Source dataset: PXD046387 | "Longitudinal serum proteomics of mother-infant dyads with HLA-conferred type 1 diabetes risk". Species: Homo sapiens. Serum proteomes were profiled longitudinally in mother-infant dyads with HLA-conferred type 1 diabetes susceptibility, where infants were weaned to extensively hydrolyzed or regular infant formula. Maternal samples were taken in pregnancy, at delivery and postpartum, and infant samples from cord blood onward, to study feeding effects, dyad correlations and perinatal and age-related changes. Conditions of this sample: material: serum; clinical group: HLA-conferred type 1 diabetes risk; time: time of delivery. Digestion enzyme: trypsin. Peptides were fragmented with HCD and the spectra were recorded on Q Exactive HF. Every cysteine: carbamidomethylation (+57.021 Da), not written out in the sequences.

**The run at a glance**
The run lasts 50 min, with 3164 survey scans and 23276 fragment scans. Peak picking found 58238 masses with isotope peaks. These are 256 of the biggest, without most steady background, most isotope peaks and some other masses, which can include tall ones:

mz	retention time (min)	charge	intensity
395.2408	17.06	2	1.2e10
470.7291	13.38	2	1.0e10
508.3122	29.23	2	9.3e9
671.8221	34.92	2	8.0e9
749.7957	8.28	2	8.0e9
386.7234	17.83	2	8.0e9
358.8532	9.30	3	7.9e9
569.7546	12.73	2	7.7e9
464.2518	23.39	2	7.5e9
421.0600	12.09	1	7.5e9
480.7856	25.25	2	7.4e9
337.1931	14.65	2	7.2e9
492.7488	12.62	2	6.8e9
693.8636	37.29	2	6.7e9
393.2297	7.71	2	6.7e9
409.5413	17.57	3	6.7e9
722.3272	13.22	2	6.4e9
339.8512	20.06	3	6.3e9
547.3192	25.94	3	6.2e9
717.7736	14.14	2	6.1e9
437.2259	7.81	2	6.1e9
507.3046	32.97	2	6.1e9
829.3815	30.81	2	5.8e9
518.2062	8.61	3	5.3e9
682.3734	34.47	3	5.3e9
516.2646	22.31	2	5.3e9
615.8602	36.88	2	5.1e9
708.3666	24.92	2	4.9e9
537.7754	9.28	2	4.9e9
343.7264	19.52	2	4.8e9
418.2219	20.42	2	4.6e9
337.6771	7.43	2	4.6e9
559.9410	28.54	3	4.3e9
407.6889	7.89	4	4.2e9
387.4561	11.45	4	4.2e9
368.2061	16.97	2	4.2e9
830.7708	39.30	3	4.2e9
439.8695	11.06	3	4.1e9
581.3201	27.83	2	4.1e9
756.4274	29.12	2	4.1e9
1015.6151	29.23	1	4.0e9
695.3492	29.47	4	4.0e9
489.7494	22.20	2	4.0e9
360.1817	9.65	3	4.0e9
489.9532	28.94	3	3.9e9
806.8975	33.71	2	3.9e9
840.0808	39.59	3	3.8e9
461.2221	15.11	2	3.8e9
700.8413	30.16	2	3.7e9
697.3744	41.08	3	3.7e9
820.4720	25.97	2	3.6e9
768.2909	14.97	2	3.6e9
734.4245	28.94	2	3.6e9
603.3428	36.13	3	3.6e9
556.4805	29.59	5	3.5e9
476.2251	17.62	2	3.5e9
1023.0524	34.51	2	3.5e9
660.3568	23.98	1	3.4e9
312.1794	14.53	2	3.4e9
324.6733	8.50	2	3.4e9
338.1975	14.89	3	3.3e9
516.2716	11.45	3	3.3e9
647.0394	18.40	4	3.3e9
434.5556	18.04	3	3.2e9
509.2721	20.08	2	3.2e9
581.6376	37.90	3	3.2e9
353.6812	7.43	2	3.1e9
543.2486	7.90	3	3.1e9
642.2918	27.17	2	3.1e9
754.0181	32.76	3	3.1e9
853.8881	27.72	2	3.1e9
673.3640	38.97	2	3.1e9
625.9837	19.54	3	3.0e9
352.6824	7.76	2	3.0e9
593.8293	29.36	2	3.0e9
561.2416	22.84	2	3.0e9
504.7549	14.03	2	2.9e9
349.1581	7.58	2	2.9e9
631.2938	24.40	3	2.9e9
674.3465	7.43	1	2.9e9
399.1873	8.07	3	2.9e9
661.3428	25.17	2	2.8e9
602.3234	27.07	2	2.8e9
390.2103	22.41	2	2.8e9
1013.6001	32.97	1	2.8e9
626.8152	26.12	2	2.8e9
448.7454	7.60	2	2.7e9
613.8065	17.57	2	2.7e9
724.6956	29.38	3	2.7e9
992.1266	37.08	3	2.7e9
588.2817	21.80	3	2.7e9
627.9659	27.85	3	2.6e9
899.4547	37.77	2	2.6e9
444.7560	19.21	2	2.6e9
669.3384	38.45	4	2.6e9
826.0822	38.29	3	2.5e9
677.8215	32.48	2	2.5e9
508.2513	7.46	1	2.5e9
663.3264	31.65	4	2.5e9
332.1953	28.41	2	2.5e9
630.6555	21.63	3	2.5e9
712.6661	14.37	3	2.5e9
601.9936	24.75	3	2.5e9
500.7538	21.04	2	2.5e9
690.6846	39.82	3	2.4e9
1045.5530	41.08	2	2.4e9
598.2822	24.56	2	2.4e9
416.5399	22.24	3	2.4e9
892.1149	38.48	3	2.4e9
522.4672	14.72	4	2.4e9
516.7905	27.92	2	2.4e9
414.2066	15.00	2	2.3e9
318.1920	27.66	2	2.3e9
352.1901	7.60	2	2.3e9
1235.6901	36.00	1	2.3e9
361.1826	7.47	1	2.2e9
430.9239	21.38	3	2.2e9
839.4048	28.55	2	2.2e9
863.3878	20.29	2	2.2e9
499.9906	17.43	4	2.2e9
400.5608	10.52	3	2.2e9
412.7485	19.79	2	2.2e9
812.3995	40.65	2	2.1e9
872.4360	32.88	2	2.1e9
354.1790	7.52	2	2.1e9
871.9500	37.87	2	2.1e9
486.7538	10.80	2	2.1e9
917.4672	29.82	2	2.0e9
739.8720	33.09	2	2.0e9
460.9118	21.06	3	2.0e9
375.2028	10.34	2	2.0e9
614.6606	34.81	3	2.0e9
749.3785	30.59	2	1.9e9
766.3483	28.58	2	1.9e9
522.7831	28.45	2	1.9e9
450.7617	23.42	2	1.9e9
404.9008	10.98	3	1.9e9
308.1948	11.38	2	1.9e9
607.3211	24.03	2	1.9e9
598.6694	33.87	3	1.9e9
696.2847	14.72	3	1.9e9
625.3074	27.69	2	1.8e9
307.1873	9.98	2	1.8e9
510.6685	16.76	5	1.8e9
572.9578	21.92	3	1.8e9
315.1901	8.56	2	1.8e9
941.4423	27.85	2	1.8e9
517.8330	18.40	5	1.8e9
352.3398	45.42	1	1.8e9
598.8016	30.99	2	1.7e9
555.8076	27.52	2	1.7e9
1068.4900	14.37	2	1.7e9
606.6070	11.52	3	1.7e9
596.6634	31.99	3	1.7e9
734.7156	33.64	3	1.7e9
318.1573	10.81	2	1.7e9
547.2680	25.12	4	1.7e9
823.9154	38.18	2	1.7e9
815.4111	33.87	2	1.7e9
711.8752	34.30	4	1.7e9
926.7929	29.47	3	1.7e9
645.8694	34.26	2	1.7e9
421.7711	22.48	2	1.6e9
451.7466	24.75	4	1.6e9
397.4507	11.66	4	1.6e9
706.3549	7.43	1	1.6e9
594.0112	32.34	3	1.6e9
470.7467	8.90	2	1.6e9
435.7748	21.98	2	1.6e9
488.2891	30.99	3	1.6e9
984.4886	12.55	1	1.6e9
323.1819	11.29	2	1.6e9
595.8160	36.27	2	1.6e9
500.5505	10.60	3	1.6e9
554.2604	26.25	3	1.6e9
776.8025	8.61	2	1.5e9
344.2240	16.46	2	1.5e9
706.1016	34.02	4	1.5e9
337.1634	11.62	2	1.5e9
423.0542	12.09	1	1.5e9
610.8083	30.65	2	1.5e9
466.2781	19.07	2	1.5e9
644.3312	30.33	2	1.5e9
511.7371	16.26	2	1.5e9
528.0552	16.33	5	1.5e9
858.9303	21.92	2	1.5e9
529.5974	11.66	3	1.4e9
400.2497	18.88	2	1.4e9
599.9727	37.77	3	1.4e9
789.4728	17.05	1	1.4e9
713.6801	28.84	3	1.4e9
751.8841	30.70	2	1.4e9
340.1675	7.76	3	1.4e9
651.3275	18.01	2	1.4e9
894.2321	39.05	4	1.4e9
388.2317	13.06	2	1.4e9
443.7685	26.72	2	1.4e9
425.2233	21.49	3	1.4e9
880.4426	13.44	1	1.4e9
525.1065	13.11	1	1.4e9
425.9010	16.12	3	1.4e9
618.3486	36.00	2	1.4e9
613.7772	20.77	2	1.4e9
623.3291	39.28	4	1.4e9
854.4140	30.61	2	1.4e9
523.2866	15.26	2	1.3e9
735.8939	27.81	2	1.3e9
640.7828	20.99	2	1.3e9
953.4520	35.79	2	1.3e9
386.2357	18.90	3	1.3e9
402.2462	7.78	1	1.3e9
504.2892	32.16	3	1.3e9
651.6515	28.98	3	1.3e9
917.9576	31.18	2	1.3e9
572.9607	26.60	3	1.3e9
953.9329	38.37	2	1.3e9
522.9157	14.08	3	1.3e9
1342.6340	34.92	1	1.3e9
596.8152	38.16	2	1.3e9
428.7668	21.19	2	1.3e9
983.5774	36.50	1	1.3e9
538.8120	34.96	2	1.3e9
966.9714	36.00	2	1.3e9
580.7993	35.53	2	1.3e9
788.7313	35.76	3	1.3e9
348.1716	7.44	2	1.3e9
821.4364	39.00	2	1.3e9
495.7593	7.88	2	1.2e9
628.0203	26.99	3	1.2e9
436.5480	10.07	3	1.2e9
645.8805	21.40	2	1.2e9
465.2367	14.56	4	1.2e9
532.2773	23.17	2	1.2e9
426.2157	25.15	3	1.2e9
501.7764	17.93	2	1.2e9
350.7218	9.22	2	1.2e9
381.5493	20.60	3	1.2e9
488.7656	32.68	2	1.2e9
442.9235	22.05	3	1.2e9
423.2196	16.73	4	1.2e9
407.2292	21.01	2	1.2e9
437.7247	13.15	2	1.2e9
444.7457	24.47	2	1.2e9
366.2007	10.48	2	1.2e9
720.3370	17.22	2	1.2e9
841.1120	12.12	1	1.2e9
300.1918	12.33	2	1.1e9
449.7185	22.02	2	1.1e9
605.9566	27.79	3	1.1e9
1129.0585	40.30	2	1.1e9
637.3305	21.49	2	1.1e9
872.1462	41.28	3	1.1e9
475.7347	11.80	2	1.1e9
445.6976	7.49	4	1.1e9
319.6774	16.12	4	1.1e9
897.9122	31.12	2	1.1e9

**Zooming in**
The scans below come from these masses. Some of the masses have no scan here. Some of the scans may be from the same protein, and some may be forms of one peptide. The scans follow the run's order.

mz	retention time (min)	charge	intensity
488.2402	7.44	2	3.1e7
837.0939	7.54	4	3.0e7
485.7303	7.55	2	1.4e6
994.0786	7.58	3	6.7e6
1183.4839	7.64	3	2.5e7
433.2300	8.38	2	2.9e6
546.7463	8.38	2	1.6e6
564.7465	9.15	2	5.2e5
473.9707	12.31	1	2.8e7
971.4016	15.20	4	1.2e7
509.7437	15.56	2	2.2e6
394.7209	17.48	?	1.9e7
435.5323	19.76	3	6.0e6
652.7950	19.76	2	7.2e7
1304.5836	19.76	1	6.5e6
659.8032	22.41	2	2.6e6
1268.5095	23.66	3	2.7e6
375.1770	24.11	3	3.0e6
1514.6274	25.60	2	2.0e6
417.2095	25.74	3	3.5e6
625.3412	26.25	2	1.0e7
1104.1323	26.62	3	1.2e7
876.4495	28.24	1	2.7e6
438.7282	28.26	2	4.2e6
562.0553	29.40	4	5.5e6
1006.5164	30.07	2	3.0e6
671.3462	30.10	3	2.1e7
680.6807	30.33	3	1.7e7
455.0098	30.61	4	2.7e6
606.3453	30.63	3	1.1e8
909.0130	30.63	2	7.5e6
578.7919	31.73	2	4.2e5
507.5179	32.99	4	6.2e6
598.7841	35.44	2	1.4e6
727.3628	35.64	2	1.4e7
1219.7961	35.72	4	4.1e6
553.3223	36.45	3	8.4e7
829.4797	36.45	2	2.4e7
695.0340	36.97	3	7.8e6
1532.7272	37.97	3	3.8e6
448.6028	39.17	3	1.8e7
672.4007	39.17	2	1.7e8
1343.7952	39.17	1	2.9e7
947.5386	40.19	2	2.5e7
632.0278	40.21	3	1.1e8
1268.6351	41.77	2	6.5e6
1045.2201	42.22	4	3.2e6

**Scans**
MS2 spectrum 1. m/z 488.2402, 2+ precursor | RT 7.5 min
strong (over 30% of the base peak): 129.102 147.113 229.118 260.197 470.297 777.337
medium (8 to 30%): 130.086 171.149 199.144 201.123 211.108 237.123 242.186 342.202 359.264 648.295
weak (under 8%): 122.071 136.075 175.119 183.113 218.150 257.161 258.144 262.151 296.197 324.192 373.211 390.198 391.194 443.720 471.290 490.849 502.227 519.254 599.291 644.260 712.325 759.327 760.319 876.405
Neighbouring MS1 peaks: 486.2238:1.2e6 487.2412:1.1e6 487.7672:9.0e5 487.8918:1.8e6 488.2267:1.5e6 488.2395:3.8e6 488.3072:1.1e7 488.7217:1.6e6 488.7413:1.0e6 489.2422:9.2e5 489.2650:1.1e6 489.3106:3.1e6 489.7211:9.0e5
Marked peaks: y1 175.119; y2 262.151; y3 391.194; y4 519.254; y5 648.295; y6 777.337; y7 876.405; b2 199.144; y4-NH3 502.227; y6-H2O 759.327; a2 171.149
First choice: VVEEQESR
Certainty: 99%
Also possible: nothing close
Protein: Complement C4-B (C4B, P0C0L5) (or a close relative)

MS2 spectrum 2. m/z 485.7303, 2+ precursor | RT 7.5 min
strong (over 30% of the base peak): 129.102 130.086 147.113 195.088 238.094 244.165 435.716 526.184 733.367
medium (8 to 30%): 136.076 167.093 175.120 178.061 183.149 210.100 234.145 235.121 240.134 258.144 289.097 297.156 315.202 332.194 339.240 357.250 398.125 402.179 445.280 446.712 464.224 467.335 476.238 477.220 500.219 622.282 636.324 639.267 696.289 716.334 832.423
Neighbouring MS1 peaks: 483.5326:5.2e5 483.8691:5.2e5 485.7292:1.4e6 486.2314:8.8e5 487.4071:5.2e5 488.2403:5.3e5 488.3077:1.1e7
Marked peaks: y1 147.113; y3 332.194; y4 445.280; y6 733.367; y7++ 435.716; b2 238.094; b3 398.125; b4 526.184; b5 639.267; b6 696.289; y1-H2O 129.102; y1-NH3 130.086; y2-NH3 258.144; y6-NH3 716.334; a2 210.100; precursor-NH3++ 477.220; internal-CQ 289.097; internal-CQL 402.179
First choice: [Carbamyl]-GHCQLGQK
Certainty: 90%
Also possible: nothing close
Protein: Complement component C6 (C6, P13671)

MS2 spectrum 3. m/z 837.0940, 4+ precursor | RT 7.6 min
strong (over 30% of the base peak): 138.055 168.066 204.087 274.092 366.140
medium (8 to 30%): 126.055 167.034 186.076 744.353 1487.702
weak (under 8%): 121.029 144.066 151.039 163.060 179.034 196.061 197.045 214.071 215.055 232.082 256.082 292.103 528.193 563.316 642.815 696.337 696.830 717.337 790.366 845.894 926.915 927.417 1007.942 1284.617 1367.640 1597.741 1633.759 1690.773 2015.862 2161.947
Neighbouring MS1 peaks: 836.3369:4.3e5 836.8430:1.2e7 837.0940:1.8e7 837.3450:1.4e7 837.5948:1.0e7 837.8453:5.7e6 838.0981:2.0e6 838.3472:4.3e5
Marked peaks: nothing assigned
First choice: unidentified

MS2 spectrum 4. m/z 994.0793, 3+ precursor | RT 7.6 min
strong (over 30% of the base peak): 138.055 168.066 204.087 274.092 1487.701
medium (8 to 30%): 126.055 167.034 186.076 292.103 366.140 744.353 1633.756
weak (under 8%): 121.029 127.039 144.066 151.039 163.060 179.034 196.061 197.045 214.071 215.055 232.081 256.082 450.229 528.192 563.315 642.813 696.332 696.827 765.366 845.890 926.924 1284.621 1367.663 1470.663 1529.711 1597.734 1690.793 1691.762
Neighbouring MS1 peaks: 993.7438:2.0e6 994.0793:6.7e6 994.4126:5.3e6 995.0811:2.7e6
Marked peaks: y4 450.229; y5 563.315; y7 765.366; HexNAc fragment oxonium 138.055; HexNAc fragment oxonium 144.066; HexNAc-2H2O oxonium 168.066; HexNAc-H2O oxonium 186.076; HexNAc oxonium 204.087; NeuAc-H2O oxonium 274.092; NeuAc oxonium 292.103; HexHexNAc oxonium 366.140; Hex2HexNAc oxonium 528.192; Y0++ 642.813; Y1++ 744.353; Y2++ 845.890; Y3++ 926.924; Y0 1284.621; Y1 1487.701; Y1+Fuc 1633.756; Y2 1690.793
First choice: YKN[Glycan:HexNAc3Hex4Fuc1NeuAc1]NSDISSTR isolated at M+1
Certainty: 90%
Also possible: nothing close
Protein: Immunoglobulin heavy constant mu (IGHM, P01871)

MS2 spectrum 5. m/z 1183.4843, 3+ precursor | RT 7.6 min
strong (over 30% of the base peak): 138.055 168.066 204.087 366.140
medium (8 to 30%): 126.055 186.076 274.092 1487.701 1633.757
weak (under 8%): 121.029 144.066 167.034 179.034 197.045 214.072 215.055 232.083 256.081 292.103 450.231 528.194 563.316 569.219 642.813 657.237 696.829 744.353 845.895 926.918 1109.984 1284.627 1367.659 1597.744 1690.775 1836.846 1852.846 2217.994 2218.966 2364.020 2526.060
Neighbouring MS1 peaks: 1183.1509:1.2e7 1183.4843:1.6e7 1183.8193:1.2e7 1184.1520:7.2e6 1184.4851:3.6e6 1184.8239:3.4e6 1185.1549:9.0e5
Marked peaks: y4 450.231; y5 563.316; HexNAc fragment oxonium 138.055; HexNAc fragment oxonium 144.066; HexNAc-2H2O oxonium 168.066; HexNAc-H2O oxonium 186.076; HexNAc oxonium 204.087; NeuAc-H2O oxonium 274.092; NeuAc oxonium 292.103; HexHexNAc oxonium 366.140; Hex2HexNAc oxonium 528.194; Y0++ 642.813; HexHexNAcNeuAc oxonium 657.237; Y1++ 744.353; Y2++ 845.895; Y3++ 926.918; Y0 1284.627; Y1 1487.701; Y1+Fuc 1633.757; Y2 1690.775; Y2+Fuc 1836.846; Y3 1852.846
First choice: YKN[Glycan:HexNAc5Hex5Fuc1NeuAc1]NSDISSTR isolated at M+1
Certainty: 90%
Also possible: nothing close
Protein: Immunoglobulin heavy constant mu (IGHM, P01871)

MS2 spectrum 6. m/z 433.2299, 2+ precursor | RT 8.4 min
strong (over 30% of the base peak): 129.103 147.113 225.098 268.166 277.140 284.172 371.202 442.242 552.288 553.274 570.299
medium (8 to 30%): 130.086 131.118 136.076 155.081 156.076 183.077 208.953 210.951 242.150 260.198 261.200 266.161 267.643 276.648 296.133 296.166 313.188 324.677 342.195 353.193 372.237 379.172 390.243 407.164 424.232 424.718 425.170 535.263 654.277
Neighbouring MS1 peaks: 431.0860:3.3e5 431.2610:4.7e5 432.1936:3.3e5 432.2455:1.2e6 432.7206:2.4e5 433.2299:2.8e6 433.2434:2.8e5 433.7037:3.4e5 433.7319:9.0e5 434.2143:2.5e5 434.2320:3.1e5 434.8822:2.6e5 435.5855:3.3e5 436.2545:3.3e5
Marked peaks: y1 147.113; y2 284.172; y3 371.202; y4 442.242; y5 570.299; y6++ 342.195; b2 183.077; y1-H2O 129.103; y1-NH3 130.086; y2-H2O 266.161; y3-H2O 353.193; y4-H2O 424.232; y5-H2O 552.288; y5-NH3 553.274; y5-H2O++ 276.648; y5-NH3++ 277.140; a2 155.081; a3 268.166; precursor-NH3++ 424.718; internal-SH 225.098; internal-IQ 242.150; internal-ASH 296.133; internal-AIQ 313.188
First choice: [Gln->pyro-Glu]-QAIQASHK
Certainty: 99%
Also possible: nothing close
Protein: Complement component C6 (C6, P13671)

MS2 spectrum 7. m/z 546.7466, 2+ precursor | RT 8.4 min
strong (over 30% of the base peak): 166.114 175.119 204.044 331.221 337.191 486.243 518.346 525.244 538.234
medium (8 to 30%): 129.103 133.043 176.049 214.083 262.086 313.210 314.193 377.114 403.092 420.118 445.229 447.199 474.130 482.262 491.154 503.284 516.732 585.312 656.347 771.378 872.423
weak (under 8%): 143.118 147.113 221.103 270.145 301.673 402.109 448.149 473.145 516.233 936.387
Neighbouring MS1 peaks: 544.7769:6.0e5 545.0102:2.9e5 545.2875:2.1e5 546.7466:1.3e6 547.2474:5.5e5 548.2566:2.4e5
Marked peaks: y1 175.119; y2 331.221; y5++ 301.673; y6++ 337.191; y8++ 445.229; b1 204.044; b3 420.118; b4 491.154; y2-H2O 313.210; y2-NH3 314.193; y4-NH3 486.243; y5-NH3 585.312; y6-NH3 656.347; y7-NH3 771.378; y8-NH3 872.423; b3-H2O 402.109; b4-H2O 473.145; a1 176.049; precursor-NH3++ 538.234; immonium C(cam) 133.043
First choice: [Carbamyl]-CTDAVGDRR
Certainty: 90%
Also possible: nothing close
Protein: Complement component C9 (C9, P02748)

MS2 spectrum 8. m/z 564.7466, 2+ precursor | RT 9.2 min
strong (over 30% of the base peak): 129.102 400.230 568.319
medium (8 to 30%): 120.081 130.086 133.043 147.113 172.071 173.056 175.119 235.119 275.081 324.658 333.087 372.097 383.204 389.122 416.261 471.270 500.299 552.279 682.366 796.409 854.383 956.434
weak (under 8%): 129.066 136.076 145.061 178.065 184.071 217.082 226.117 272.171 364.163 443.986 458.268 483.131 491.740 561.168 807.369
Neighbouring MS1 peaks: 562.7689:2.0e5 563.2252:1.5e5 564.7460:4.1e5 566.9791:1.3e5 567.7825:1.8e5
Marked peaks: y1 175.119; y3 400.230; y4 471.270; y5 568.319; y6 682.366; y7 796.409; y8 956.434; b1 173.056; b2 333.087; b4 561.168; y3-NH3 383.204; a1 145.061; internal-PQ 226.117; internal-CN 275.081; internal-CNN 389.122; immonium C(cam) 133.043
First choice: [Carbamyl]-ECNNPAPQR
Certainty: 90%
Also possible: nothing close
Protein: Complement component C6 (C6, P13671)

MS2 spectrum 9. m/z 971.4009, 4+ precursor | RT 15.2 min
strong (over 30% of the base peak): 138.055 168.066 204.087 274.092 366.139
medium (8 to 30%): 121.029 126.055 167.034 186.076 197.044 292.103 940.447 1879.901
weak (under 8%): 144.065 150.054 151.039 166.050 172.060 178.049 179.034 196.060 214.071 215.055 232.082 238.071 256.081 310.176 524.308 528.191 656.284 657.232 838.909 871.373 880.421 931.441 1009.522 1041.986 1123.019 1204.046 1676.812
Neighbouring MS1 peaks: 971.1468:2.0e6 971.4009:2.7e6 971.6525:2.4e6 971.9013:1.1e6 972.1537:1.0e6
Marked peaks: y2 310.176; y4 524.308; b6 656.284; b8 871.373; HexNAc fragment oxonium 138.055; HexNAc fragment oxonium 144.065; HexNAc-2H2O oxonium 168.066; HexNAc-H2O oxonium 186.076; HexNAc oxonium 204.087; NeuAc-H2O oxonium 274.092; NeuAc oxonium 292.103; HexHexNAc oxonium 366.139; Hex2HexNAc oxonium 528.191; HexHexNAcNeuAc oxonium 657.232; Y0++ 838.909; Y1++ 940.447; Y2++ 1041.986; Y3++ 1123.019; Y4++ 1204.046; Y0 1676.812; Y1 1879.901
First choice: VTACHSSQPN[Glycan:HexNAc4Hex5NeuAc2]ATLYK isolated at M+1
Certainty: 90%
Also possible: nothing close
Protein: Thyroxine-binding globulin (SERPINA7, P05543)

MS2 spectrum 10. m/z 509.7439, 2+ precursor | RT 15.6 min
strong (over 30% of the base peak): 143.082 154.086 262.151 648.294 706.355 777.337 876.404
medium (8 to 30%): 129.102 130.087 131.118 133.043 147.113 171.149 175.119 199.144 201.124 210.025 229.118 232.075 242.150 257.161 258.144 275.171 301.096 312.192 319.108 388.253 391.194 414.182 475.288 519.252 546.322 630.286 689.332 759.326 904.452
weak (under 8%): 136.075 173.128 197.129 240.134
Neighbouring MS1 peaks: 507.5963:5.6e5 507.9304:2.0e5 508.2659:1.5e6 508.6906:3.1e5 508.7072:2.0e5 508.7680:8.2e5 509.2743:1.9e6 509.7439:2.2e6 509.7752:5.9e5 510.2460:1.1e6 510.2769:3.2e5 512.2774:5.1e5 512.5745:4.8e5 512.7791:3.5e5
Relative to scan 1, this peptide measures about 43.01 Da heavier. The peaks in common include scan 1's y1, y2, y3, y4, y5, y6 and y7. Moved by the same mass: that scan's b2 to 242.150.
Marked peaks: y1 175.119; y2 262.151; y3 391.194; y4 519.252; y5 648.294; y6 777.337; y7 876.404; b1 143.082; b2 242.150; y5-H2O 630.286; y6-H2O 759.326; internal-VE-CO 201.124; internal-VE 229.118
First choice: [Carbamyl]-VVEEQESR
Certainty: 85%
Also possible: nothing close
Protein: Complement C4-B (C4B, P0C0L5) (or a close relative)

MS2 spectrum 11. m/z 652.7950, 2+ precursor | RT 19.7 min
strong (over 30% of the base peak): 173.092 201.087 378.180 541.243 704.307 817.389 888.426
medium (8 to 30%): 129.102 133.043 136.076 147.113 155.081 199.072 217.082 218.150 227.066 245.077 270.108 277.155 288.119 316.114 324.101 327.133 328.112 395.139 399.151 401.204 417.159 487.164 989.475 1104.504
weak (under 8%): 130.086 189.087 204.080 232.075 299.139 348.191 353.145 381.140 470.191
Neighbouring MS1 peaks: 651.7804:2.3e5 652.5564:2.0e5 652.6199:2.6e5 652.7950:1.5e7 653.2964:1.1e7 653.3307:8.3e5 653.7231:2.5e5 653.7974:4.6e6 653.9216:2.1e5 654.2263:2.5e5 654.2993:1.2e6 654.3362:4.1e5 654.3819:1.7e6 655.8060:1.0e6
Marked peaks: y1 147.113; y2 218.150; y3 378.180; y4 541.243; y5 704.307; y6 817.389; y7 888.426; y8 989.475; y9 1104.504; b2 201.087; b3 316.114; b4 417.159; y1-H2O 129.102; y1-NH3 130.086; b4-H2O 399.151; b5-H2O 470.191; a2 173.092; a3 288.119; internal-DT-CO 189.087; internal-DT-H2O 199.072; internal-CA-CO 204.080; internal-DT 217.082; internal-ED-H2O 227.066; internal-CA 232.075; internal-ED 245.077; internal-LY 277.155; internal-YY-CO 299.139; internal-YC 324.101; internal-YY 327.133; internal-ALY 348.191; internal-YCA 395.139; internal-DTAL 401.204; internal-YYC 487.164; immonium C(cam) 133.043; immonium Y 136.076
First choice: AEDTALYYCAK
Certainty: 99%
Also possible: nothing close
Protein: Immunoglobulin heavy variable 3-43D (IGHV3-43D, P0DP04) (or a close relative)

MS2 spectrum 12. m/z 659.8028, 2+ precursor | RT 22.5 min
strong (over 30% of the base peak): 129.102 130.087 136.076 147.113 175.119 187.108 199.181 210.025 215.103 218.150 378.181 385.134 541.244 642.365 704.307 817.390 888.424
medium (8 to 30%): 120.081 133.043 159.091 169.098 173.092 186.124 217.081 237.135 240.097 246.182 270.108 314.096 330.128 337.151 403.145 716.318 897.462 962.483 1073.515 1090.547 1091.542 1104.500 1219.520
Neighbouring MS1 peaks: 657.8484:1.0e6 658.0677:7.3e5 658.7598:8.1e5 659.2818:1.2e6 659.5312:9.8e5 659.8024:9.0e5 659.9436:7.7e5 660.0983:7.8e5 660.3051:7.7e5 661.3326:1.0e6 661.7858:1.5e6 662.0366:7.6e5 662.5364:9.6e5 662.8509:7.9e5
Relative to scan 11, the neutral mass is about 14.02 Da heavier. Recurring here: scan 11's y1, y2, y3, y4, y5, y6, y7 and y9. Moved by the same mass: that scan's b2 to 215.103, b3 to 330.128.
Marked peaks: y1 147.113; y2 218.150; y3 378.181; y4 541.244; y5 704.307; y6 817.390; y7 888.424; y9 1104.500; b2 215.103; b3 330.128; y1-H2O 129.102; y1-NH3 130.087; a2 187.108; internal-TA 173.092; internal-DT 217.081; immonium C(cam) 133.043; immonium Y 136.076
First choice: AE[Methyl]DTALYYCAK
Certainty: 90%
Also possible: nothing close
Protein: Immunoglobulin heavy variable 3-43D (IGHV3-43D, P0DP04) (or a close relative)

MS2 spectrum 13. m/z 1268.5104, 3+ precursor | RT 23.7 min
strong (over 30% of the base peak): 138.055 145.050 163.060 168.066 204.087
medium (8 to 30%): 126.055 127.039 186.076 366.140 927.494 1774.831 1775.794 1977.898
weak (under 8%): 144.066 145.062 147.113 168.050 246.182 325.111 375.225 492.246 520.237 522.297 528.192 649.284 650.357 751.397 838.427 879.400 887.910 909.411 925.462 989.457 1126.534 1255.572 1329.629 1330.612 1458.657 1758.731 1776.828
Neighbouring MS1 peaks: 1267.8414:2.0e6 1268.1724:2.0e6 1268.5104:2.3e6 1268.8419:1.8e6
Marked peaks: y1 147.113; y2 246.182; y3 375.225; y4 522.297; y5 650.357; y6 751.397; y7 838.427; y8 925.462; y10 1126.534; y11 1255.572; b5 520.237; b6 649.284; a5 492.246; HexNAc fragment oxonium 138.055; HexNAc fragment oxonium 144.066; HexNAc-2H2O oxonium 168.066; HexNAc-H2O oxonium 186.076; HexNAc oxonium 204.087; HexHexNAc oxonium 366.140; Hex2HexNAc oxonium 528.192; Y0++ 887.910; Y1++ 989.457; Y0 1774.831; Y1 1977.898
First choice: FSDGLESN[Glycan:HexNAc2Hex10]SSTQFEVK isolated at M+2
Certainty: 90%
Also possible: nothing close
Protein: Complement C4-B (C4B, P0C0L5) (or a close relative)

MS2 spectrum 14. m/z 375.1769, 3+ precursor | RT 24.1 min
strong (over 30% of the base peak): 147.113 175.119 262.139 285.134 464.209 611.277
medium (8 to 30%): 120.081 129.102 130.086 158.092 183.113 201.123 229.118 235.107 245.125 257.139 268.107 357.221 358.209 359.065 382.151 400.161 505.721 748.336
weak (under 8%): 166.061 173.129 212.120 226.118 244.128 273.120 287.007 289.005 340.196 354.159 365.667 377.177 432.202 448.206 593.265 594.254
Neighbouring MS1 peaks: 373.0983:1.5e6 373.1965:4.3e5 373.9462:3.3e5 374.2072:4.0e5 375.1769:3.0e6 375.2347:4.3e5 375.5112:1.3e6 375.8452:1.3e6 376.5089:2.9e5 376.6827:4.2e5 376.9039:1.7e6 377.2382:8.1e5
Marked peaks: y1 175.119; y3 377.177; y4 464.209; y5 611.277; y6 748.336; y7++ 448.206; y8++ 505.721; b2 229.118; y1-NH3 158.092; y2-NH3 273.120; y5-H2O 593.265; y5-NH3 594.254; y6-H2O++ 365.667; a2 201.123; internal-FS 235.107; internal-FH-CO 257.139; internal-FH 285.134; internal-DFH 400.161; internal-FHF 432.202; immonium F 120.081
First choice: LDFHFSSDR
Certainty: 99%
Also possible: nothing close
Protein: Inhibin beta C chain (INHBC, P55103)

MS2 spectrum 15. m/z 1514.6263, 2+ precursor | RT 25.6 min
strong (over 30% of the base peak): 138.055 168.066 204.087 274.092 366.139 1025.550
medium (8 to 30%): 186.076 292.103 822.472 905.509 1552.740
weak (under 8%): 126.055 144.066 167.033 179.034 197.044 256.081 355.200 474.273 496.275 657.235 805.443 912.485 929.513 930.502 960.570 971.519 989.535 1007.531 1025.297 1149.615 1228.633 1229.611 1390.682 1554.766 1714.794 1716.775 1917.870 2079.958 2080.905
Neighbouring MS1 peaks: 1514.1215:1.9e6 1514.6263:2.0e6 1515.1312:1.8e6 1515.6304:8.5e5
Marked peaks: y4 496.275; b4 474.273; HexNAc fragment oxonium 138.055; HexNAc fragment oxonium 144.066; HexNAc-2H2O oxonium 168.066; HexNAc-H2O oxonium 186.076; HexNAc oxonium 204.087; NeuAc-H2O oxonium 274.092; NeuAc oxonium 292.103; HexHexNAc oxonium 366.139; HexHexNAcNeuAc oxonium 657.235; Y0 822.472; Y1 1025.550; Y2 1228.633; Y3 1390.682; Y4 1552.740; Y5 1714.794
First choice: VLN[Glycan:HexNAc4Hex5NeuAc2]FTTK isolated at M+1
Certainty: 90%
Also possible: nothing close
Protein: Complement component C6 (C6, P13671)

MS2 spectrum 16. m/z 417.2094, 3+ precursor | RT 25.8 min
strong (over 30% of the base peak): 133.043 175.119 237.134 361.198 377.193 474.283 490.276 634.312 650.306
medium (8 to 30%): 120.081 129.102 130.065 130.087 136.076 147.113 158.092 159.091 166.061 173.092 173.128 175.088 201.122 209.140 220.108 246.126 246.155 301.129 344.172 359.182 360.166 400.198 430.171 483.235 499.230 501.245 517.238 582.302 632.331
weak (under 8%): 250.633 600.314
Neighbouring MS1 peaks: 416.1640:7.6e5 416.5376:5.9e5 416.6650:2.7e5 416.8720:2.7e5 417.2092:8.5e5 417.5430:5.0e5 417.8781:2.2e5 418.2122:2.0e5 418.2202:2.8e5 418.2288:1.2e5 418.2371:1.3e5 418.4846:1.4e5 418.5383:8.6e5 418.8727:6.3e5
Marked peaks: y1 175.119; y2 377.193; y3 490.276; y4 650.306; b2 237.134; b3 400.198; b4 501.245; b5 600.314; y1-NH3 158.092; y2-H2O 359.182; y2-NH3 360.166; b4-H2O 483.235; b5-H2O 582.302; a2 209.140; internal-TV-CO 173.128; internal-TV 201.122; internal-HY 301.129; immonium C(cam) 133.043; immonium Y 136.076; immonium W 159.091
First choice: VHYTVCIW[Oxidation]R
Certainty: 75%
Also possible: nothing close
Protein: Complement C4-B (C4B, P0C0L5) (or a close relative), if the peptide is right

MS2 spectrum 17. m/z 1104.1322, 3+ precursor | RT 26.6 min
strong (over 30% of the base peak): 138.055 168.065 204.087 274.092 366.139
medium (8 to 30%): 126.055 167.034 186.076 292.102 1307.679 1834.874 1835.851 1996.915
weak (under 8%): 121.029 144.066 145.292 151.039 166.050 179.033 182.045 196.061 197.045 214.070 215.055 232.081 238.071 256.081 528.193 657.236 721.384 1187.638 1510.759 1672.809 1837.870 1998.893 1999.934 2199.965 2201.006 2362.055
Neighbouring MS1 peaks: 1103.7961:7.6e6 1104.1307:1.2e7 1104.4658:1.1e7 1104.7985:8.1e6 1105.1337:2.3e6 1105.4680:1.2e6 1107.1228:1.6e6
Marked peaks: nothing assigned
First choice: unknown

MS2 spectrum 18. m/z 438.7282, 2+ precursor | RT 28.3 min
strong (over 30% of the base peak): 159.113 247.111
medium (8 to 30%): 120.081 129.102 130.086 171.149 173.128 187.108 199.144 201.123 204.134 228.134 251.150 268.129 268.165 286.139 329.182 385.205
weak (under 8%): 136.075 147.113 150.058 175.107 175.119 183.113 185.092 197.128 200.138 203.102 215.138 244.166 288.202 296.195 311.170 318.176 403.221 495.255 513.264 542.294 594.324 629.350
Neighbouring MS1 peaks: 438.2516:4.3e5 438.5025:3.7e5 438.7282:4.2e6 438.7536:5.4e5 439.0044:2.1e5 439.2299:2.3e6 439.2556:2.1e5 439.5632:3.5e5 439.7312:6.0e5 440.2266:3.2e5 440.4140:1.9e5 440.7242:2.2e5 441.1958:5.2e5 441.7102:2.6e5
Marked peaks: y1 150.058; y2 247.111; b2 203.102; b4 403.221; b2-H2O 185.092; b3-H2O 286.139; b4-H2O 385.205; b5-H2O 513.264; a2 175.107; internal-TVQ-H2O 311.170; internal-TVQ 329.182
First choice: TTTVQVPM
Certainty: 98%
Also possible: nothing close
Protein: Thyroxine-binding globulin (SERPINA7, P05543)

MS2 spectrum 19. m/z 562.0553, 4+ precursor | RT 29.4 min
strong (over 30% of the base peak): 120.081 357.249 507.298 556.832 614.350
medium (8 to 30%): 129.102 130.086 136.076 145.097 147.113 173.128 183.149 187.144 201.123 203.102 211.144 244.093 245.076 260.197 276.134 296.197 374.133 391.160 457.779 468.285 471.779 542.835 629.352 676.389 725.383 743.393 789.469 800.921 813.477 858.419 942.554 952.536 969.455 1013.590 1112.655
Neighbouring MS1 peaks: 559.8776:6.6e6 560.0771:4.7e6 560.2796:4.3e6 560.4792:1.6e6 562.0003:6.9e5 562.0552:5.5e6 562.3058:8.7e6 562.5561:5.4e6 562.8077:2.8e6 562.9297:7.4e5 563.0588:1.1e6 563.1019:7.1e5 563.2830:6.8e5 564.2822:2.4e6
Marked peaks: y1 147.113; y2 260.197; y3 357.249; y6 614.350; y7 743.393; y8 858.419; b2 201.123; b9 942.554; b9++ 471.779; b10 1013.590; b10++ 507.298; b11 1112.655; b11++ 556.832; y1-H2O 129.102; y1-NH3 130.086; y4-H2O 468.285; y7-H2O 725.383; y9-NH3 969.455; b3-H2O 296.197; a2 173.128; internal-PL-CO 183.149; internal-PL 211.144; internal-QD 244.093; internal-DE 245.076; internal-FQ 276.134; internal-FQD 391.160; immonium F 120.081
First choice: VTIALHHGLAVFQDEGAEPLK
Certainty: 99%
Also possible: nothing close
Protein: Complement C4-B (C4B, P0C0L5) (or a close relative)

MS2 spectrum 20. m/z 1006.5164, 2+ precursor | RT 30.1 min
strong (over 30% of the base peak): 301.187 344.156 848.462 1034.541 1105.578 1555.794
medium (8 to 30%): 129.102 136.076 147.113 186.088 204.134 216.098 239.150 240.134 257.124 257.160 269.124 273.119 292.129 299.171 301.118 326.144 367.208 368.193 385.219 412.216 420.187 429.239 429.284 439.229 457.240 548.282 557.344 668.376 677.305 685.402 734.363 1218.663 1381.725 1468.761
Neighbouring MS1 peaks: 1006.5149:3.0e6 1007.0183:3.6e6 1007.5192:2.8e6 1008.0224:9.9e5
Marked peaks: y1 147.113; y2 204.134; y3 301.187; y4 429.284; y5 557.344; y6 685.402; y7 848.462; y8 1034.541; y9 1105.578; y10 1218.663; y11 1381.725; y12 1468.761; y13 1555.794; b4 344.156; b5 457.240; y1-H2O 129.102; y6-NH3 668.376; b3-H2O 269.124; b4-H2O 326.144; b5-H2O 439.229; internal-QG 186.088; internal-SQ 216.098; internal-QQ 257.124; internal-QK 257.160; internal-SQG 273.119; internal-YQ 292.129; internal-QGI 299.171; internal-QQK 385.219; internal-YQQ 420.187; internal-YQQK 548.282; immonium Y 136.076
First choice: ASQGISSYLAWYQQKPGK
Certainty: 99%
Also possible: nothing close
Protein: Immunoglobulin kappa variable 1-8 (IGKV1-8, A0A0C4DH67) (or a close relative)

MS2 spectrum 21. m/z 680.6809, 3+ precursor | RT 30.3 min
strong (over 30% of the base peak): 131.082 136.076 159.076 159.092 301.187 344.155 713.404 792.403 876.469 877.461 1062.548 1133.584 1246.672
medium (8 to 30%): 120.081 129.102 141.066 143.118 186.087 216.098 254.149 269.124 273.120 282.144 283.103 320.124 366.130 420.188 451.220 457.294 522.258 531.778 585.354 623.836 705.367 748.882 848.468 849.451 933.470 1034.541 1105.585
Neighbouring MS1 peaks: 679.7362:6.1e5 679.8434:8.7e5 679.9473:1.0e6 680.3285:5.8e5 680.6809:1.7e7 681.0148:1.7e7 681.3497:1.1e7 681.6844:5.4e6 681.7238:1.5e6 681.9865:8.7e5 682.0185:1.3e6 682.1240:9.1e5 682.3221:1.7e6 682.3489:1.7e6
Marked peaks: nothing assigned
First choice: unknown

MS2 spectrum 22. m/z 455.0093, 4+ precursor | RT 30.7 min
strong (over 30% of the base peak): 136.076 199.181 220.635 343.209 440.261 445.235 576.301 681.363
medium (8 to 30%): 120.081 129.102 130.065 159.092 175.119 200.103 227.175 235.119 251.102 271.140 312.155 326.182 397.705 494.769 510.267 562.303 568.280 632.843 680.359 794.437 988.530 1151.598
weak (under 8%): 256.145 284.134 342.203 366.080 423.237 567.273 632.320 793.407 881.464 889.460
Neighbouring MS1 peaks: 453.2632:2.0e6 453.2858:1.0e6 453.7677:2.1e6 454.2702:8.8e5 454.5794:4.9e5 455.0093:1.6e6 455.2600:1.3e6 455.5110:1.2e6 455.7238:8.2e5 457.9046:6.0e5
Marked peaks: y1 175.119; y3 343.209; y4 440.261; y4++ 220.635; b2 200.103; b3 271.140; b8 889.460; b8++ 445.235; b9 988.530; b9++ 494.769; b10 1151.598; b10++ 576.301; b11++ 632.843; y3-NH3 326.182; y4-NH3 423.237; internal-LL-CO 199.181; internal-LL 227.175; internal-PDV 312.155; immonium Y 136.076
First choice: [Carbamyl]-GVALHRPDVYLLPPAR
Certainty: 85%
Also possible: nothing close
Protein: Immunoglobulin heavy constant mu (IGHM, P01871) (or a close relative)

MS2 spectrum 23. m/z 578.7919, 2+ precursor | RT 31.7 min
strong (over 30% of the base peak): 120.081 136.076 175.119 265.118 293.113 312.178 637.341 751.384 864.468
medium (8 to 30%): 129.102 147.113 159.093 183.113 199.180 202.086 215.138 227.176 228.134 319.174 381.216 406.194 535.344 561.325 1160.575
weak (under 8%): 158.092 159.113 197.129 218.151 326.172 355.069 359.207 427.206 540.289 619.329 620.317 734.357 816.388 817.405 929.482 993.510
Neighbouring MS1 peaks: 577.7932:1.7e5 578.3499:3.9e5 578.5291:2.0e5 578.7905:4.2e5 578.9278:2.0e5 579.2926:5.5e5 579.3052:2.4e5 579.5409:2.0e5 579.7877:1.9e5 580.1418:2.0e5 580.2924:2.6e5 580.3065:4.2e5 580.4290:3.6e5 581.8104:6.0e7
Marked peaks: y1 175.119; y2 312.178; y3 427.206; y4 540.289; y5 637.341; y5++ 319.174; y6 751.384; y7 864.468; y8 993.510; b2 293.113; b3 406.194; y1-NH3 158.092; y5-H2O 619.329; y5-NH3 620.317; y6-NH3 734.357; a2 265.118; internal-LN 228.134; internal-PLD 326.172; immonium Y 136.076
First choice: YELNPLDHR
Certainty: 99%
Also possible: nothing close
Protein: Complement C4-B (C4B, P0C0L5) (or a close relative)

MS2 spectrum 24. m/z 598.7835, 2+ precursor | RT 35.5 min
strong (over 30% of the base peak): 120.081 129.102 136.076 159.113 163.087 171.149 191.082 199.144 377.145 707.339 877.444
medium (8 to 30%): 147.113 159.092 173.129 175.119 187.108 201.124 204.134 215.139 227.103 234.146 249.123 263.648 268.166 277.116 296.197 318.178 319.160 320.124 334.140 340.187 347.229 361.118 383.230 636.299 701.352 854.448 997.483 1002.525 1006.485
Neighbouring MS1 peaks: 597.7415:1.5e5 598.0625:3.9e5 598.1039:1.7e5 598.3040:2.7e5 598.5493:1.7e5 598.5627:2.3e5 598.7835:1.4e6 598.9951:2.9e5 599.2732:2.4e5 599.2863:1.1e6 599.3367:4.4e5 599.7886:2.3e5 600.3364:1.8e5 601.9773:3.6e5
Marked peaks: y1 147.113; y2 234.146; y3 347.229; y5 636.299; y6 707.339; y8 877.444; y9 1006.485; b1 191.082; b2 320.124; b3 377.145; y1-H2O 129.102; a1 163.087; internal-IS-CO 173.129; internal-IS 201.124; internal-ACE 361.118; immonium F 120.081
First choice: [Carbamyl]-FEGIACEISK
Certainty: 85%
Also possible: nothing close
Protein: Complement component C9 (C9, P02748)

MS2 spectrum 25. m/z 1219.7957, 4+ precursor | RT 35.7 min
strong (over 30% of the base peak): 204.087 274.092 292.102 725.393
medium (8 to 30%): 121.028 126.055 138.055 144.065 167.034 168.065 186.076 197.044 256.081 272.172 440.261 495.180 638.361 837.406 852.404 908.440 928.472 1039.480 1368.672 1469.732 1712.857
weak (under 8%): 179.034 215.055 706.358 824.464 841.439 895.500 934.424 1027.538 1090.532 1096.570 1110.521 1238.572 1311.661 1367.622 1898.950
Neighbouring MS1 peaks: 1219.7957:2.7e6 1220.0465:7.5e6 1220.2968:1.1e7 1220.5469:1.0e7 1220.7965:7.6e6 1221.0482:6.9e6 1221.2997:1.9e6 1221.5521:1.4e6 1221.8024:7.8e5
Marked peaks: nothing assigned
First choice: unassigned

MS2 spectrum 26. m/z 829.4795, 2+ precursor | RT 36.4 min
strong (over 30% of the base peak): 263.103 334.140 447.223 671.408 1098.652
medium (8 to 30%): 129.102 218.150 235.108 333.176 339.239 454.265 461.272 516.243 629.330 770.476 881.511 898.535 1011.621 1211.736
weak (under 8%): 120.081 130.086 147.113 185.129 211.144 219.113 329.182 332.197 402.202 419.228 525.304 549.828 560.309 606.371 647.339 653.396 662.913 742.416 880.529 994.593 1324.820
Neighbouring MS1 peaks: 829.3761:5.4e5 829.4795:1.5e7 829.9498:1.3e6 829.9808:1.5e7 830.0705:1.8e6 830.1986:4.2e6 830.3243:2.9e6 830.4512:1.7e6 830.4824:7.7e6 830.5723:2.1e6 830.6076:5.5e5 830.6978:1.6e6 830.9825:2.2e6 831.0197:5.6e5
Marked peaks: y1 147.113; y2 218.150; y3 333.176; y4 461.272; y6 671.408; y7 770.476; y8 898.535; y9 1011.621; y10 1098.652; y10++ 549.828; y11 1211.736; y11++ 606.371; y12 1324.820; y12++ 662.913; b2 263.103; b3 334.140; b4 447.223; b5 560.309; b6 647.339; y1-H2O 129.102; y1-NH3 130.086; y6-H2O 653.396; y8-H2O 880.529; y8-NH3 881.511; y9-NH3 994.593; b6-H2O 629.330; b7-H2O 742.416; a2 235.108; a4 419.228; internal-AL 185.129; internal-PL 211.144; internal-FA 219.113; internal-SLQ 329.182; internal-FAL 332.197; internal-PLK 339.239; internal-PLKD 454.265; internal-PLKDA 525.304; immonium F 120.081
First choice: DFALLSLQVPLKDAK
Certainty: 99%
Also possible: nothing close
Protein: Complement C4-B (C4B, P0C0L5) (or a close relative)

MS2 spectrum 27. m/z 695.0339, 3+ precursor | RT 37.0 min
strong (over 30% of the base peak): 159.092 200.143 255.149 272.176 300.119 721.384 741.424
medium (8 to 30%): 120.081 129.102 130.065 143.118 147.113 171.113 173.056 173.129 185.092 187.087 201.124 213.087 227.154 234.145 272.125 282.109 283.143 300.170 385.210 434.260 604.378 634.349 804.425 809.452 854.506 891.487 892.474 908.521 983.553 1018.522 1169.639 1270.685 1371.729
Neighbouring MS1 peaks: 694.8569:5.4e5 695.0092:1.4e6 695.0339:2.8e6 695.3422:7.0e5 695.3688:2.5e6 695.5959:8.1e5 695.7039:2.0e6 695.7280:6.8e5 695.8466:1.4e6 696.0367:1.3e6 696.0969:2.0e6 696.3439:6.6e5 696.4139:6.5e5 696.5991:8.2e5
Marked peaks: y1 147.113; y2 234.145; y4 434.260; y6 604.378; y7 741.424; y8 854.506; y9 983.553; y10 1169.639; y11 1270.685; y12 1371.729; y16++ 892.474; b2 300.170; y1-H2O 129.102; a2 272.176; internal-PDS-H2O 282.109; internal-PDS 300.119; immonium W 159.092
First choice: WLPDSLTTWEIHGLSLSK
Certainty: 99%
Also possible: nothing close
Protein: Complement C4-B (C4B, P0C0L5) (or a close relative)

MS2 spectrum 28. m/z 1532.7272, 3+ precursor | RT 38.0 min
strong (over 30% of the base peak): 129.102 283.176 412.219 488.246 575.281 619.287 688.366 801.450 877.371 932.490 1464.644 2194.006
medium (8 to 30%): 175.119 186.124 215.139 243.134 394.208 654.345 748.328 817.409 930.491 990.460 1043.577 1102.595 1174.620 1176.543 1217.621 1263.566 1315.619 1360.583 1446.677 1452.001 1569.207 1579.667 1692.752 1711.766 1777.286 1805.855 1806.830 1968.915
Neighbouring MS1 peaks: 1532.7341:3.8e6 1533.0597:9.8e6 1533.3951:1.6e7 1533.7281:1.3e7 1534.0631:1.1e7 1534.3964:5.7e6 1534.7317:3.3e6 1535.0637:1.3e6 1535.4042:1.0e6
Marked peaks: y1 175.119; y4 488.246; y5 619.287; y6 748.328; y7 877.371; y8 990.460; y9 1176.543; y10 1263.566; y12 1464.644; y13 1579.667; y14 1692.752; y16 1968.915; y18 2194.006; y22++ 1315.619; y27++ 1569.207; y30++ 1711.766; y31++ 1777.286; b2 243.134; b6 654.345; b7 817.409; b8 930.491; b9 1043.577; b10 1174.620; y11-NH3 1360.583; a2 215.139; internal-GK 186.124; internal-PGK 283.176; internal-EPGK 412.219; internal-PGKEY 575.281; internal-PGKEYL 688.366
First choice: LEPGKEYLIMGLDGATYDLEGHPQYLLDSNSWIEEMPSER
Certainty: 99%
Also possible: nothing close
Protein: Complement C4-B (C4B, P0C0L5) (or a close relative)

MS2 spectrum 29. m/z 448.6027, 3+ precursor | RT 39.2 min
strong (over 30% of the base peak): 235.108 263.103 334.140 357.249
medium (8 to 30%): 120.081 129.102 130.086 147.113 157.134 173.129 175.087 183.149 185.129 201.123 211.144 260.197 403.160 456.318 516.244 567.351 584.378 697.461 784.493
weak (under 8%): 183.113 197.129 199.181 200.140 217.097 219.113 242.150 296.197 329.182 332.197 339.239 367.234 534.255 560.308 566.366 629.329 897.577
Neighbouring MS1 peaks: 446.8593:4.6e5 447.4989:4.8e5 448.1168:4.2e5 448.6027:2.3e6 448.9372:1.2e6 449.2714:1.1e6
Relative to scan 26, this peptide measures about 314.16 Da lighter. Recurring here: that scan's b2, b3, b5 and y1. Shifted by that mass: scan 26's y6 to 357.249 (y3 here), y7 to 456.318 (y4 here), y8 to 584.378 (y5 here), y9 to 697.461 (y6 here), y10 to 784.493 (y7 here).
Marked peaks: y1 147.113; y2 260.197; y3 357.249; y4 456.318; y5 584.378; y6 697.461; y7 784.493; y8 897.577; b2 263.103; b3 334.140; b5 560.308; y1-H2O 129.102; y1-NH3 130.086; y3-H2O 339.239; y5-NH3 567.351; b6-H2O 629.329; a2 235.108; internal-AL-CO 157.134; internal-LS-CO 173.129; internal-LS-H2O 183.113; internal-PL-CO 183.149; internal-AL 185.129; internal-VP 197.129; internal-LS 201.123; internal-PL 211.144; internal-FA 219.113; internal-LQ 242.150; internal-SLQ 329.182; internal-FAL 332.197; immonium F 120.081
First choice: DFALLSLQVPLK
Certainty: 99%
Also possible: nothing close
Protein: Complement C4-B (C4B, P0C0L5) (or a close relative)

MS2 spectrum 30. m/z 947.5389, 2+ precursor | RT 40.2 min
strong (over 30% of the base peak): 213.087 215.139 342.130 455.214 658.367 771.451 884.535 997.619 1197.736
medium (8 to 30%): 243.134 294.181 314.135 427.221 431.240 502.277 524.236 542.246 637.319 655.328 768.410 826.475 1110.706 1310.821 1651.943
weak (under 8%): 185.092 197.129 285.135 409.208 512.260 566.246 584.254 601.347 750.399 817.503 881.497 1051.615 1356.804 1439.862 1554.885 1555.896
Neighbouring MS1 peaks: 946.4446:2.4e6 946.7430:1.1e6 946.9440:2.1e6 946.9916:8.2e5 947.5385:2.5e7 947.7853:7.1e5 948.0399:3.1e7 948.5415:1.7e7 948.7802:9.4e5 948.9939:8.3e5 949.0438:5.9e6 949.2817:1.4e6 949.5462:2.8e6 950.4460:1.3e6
Marked peaks: y2 294.181; y3 431.240; y4 502.277; y5 601.347; y6 658.367; y7 771.451; y8 884.535; y9 997.619; y10 1110.706; y11 1197.736; y12 1310.821; y13 1439.862; y14 1554.885; y15 1651.943; y15++ 826.475; b2 243.134; b4 455.214; b5 584.254; b5-H2O 566.246; a2 215.139; a4 427.221; internal-PD-CO 185.092; internal-PD 213.087; internal-HF 285.135; internal-PDE 342.130; internal-PDEIS 542.246; internal-PDEISI 655.328; y14 M+1 1555.896
First choice: EIPDEISILLLGVAHFK
Certainty: 99%
Also possible: nothing close
Protein: Pigment epithelium-derived factor (SERPINF1, P36955)

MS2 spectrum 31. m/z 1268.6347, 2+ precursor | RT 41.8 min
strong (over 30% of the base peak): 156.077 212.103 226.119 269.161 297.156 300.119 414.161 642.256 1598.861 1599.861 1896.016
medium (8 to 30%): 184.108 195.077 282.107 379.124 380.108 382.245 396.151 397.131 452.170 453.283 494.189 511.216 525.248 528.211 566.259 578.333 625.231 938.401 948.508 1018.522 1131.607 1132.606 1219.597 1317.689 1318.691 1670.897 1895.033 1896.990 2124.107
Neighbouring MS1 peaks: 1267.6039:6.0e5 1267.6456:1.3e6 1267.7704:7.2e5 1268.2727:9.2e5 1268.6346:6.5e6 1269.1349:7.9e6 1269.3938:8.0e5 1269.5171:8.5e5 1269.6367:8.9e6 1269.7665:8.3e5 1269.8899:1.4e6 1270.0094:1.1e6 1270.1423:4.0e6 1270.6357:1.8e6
Marked peaks: y1 156.077; y2 269.161; y3 382.245; y4 453.283; y9 1018.522; y10 1131.607; y11 1317.689; y14 1598.861; b2 212.103; b4 414.161; b5 511.216; b6 642.256; b9 938.401; b2-NH3 195.077; b3-NH3 282.107; b4-H2O 396.151; b5-NH3 494.189; b6-NH3 625.231; a2 184.108; internal-PQ 226.119; internal-PQA 297.156; internal-PSD 300.119; internal-PMPQA 525.248; internal-PSDPM 528.211; internal-PQAPAL 578.333; y10 M+1 1132.606; y11 M+1 1318.691; y14 M+1 1599.861
First choice: NPSDPMPQAPALWIETTAYALLH
Certainty: 99%
Also possible: nothing close
Protein: Complement C4-B (C4B, P0C0L5) (or a close relative)

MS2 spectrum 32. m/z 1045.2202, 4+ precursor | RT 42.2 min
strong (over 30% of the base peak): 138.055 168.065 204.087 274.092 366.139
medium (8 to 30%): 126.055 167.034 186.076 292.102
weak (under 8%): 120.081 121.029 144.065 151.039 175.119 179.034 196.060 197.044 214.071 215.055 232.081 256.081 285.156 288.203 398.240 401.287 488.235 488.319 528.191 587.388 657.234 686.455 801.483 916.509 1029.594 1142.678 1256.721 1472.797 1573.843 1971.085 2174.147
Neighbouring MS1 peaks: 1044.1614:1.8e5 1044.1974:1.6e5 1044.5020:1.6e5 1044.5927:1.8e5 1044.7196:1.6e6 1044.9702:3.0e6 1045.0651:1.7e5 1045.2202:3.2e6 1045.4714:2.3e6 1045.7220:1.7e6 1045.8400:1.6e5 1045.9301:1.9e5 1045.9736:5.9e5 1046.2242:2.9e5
Marked peaks: y1 175.119; y2 288.203; y3 401.287; y4 488.319; y5 587.388; y6 686.455; y7 801.483; y8 916.509; y9 1029.594; y10 1142.678; y11 1256.721; y13 1472.797; y14 1573.843; b3 285.156; b4 398.240; HexNAc fragment oxonium 138.055; HexNAc fragment oxonium 144.065; HexNAc-2H2O oxonium 168.065; HexNAc-H2O oxonium 186.076; HexNAc oxonium 204.087; NeuAc-H2O oxonium 274.092; NeuAc oxonium 292.102; HexHexNAc oxonium 366.139; Hex2HexNAc oxonium 528.191; HexHexNAcNeuAc oxonium 657.234; Y0 1971.085; Y1 2174.147
First choice: AVN[Glycan:HexNAc4Hex5NeuAc2]ITSENLIDDVVSLIR isolated at M+2
Certainty: 90%
Also possible: nothing close
Protein: Complement component C9 (C9, P02748)

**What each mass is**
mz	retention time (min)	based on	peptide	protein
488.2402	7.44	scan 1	VVEEQESR	C4B (or a close relative)
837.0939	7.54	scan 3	unassigned	-
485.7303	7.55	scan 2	[Carbamyl]-GHCQLGQK	C6
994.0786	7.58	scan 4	YKN[Glycan:HexNAc3Hex4Fuc1NeuAc1]NSDISSTR isolated at M+1	IGHM
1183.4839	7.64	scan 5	YKN[Glycan:HexNAc5Hex5Fuc1NeuAc1]NSDISSTR isolated at M+1	IGHM
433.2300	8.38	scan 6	[Gln->pyro-Glu]-QAIQASHK	C6
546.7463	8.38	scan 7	[Carbamyl]-CTDAVGDRR	C9
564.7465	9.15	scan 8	[Carbamyl]-ECNNPAPQR	C6
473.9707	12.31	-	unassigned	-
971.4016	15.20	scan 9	VTACHSSQPN[Glycan:HexNAc4Hex5NeuAc2]ATLYK isolated at M+1	SERPINA7
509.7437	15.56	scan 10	[Carbamyl]-VVEEQESR	C4B (or a close relative)
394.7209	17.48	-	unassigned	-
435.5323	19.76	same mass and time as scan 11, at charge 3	AEDTALYYCAK	IGHV3-43D (or a close relative)
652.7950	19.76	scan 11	AEDTALYYCAK	IGHV3-43D (or a close relative)
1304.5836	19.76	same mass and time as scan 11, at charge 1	AEDTALYYCAK	IGHV3-43D (or a close relative)
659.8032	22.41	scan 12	AE[Methyl]DTALYYCAK	IGHV3-43D (or a close relative)
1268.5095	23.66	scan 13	FSDGLESN[Glycan:HexNAc2Hex10]SSTQFEVK isolated at M+2	C4B (or a close relative)
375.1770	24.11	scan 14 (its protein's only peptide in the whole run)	LDFHFSSDR	INHBC (rests on one peptide)
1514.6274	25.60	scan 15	VLN[Glycan:HexNAc4Hex5NeuAc2]FTTK isolated at M+1	C6
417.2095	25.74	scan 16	VHYTVCIW[Oxidation]R (uncertain)	C4B (or a close relative), if the peptide is right
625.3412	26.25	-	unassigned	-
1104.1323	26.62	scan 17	unassigned	-
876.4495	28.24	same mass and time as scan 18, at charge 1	TTTVQVPM	SERPINA7
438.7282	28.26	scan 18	TTTVQVPM	SERPINA7
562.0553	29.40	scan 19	VTIALHHGLAVFQDEGAEPLK	C4B (or a close relative)
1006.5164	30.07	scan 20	ASQGISSYLAWYQQKPGK	IGKV1-8 (or a close relative)
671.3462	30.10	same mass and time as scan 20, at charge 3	ASQGISSYLAWYQQKPGK	IGKV1-8 (or a close relative)
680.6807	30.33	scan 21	unassigned	-
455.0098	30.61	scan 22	[Carbamyl]-GVALHRPDVYLLPPAR	IGHM (or a close relative)
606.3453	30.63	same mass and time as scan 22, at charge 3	[Carbamyl]-GVALHRPDVYLLPPAR	IGHM (or a close relative)
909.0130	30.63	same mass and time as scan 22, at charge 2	[Carbamyl]-GVALHRPDVYLLPPAR	IGHM (or a close relative)
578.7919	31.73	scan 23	YELNPLDHR	C4B (or a close relative)
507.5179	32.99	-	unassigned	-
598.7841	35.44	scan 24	[Carbamyl]-FEGIACEISK	C9
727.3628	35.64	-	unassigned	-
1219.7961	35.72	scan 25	unassigned	-
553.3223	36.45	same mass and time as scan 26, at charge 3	DFALLSLQVPLKDAK	C4B (or a close relative)
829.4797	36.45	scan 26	DFALLSLQVPLKDAK	C4B (or a close relative)
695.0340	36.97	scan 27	WLPDSLTTWEIHGLSLSK	C4B (or a close relative)
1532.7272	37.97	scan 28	LEPGKEYLIMGLDGATYDLEGHPQYLLDSNSWIEEMPSER	C4B (or a close relative)
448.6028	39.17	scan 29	DFALLSLQVPLK	C4B (or a close relative)
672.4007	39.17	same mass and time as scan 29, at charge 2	DFALLSLQVPLK	C4B (or a close relative)
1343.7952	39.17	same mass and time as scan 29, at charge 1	DFALLSLQVPLK	C4B (or a close relative)
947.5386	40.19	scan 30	EIPDEISILLLGVAHFK	SERPINF1
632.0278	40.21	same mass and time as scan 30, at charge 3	EIPDEISILLLGVAHFK	SERPINF1
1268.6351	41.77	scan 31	NPSDPMPQAPALWIETTAYALLH	C4B (or a close relative)
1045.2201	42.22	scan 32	AVN[Glycan:HexNAc4Hex5NeuAc2]ITSENLIDDVVSLIR isolated at M+2	C9

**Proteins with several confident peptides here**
- Scans 1, 10, 13, 19, 23, 26, 27, 28, 29 and 31: 9 peptides of Complement C4-B (C4B, P0C0L5). These scans cover residues 81-95, 219-234, 798-815, 946-954, 1145-1165, 1249-1271, 1458-1465 and 1677-1716 of its 1744 residues. Each could also come from a close relative. Scan 16 may belong here too.
- Scans 2, 6, 8 and 15: 4 peptides of Complement component C6 (C6, P13671). These scans cover residues 301-308, 322-328, 588-596 and 771-778 of its 934 residues.
- Scans 4, 5 and 22: 2 peptides of Immunoglobulin heavy constant mu (IGHM, P01871). These scans cover residues 44-54 and 323-338 of its 474 residues. 1 of the peptides could also come from a close relative.
- Scans 7, 24 and 32: 3 peptides of Complement component C9 (C9, P02748). These scans cover residues 78-86, 413-430 and 534-543 of its 559 residues.
- Scans 9 and 18: 2 peptides of Thyroxine-binding globulin (SERPINA7, P05543). These scans cover residues 27-41 and 230-237 of its 415 residues.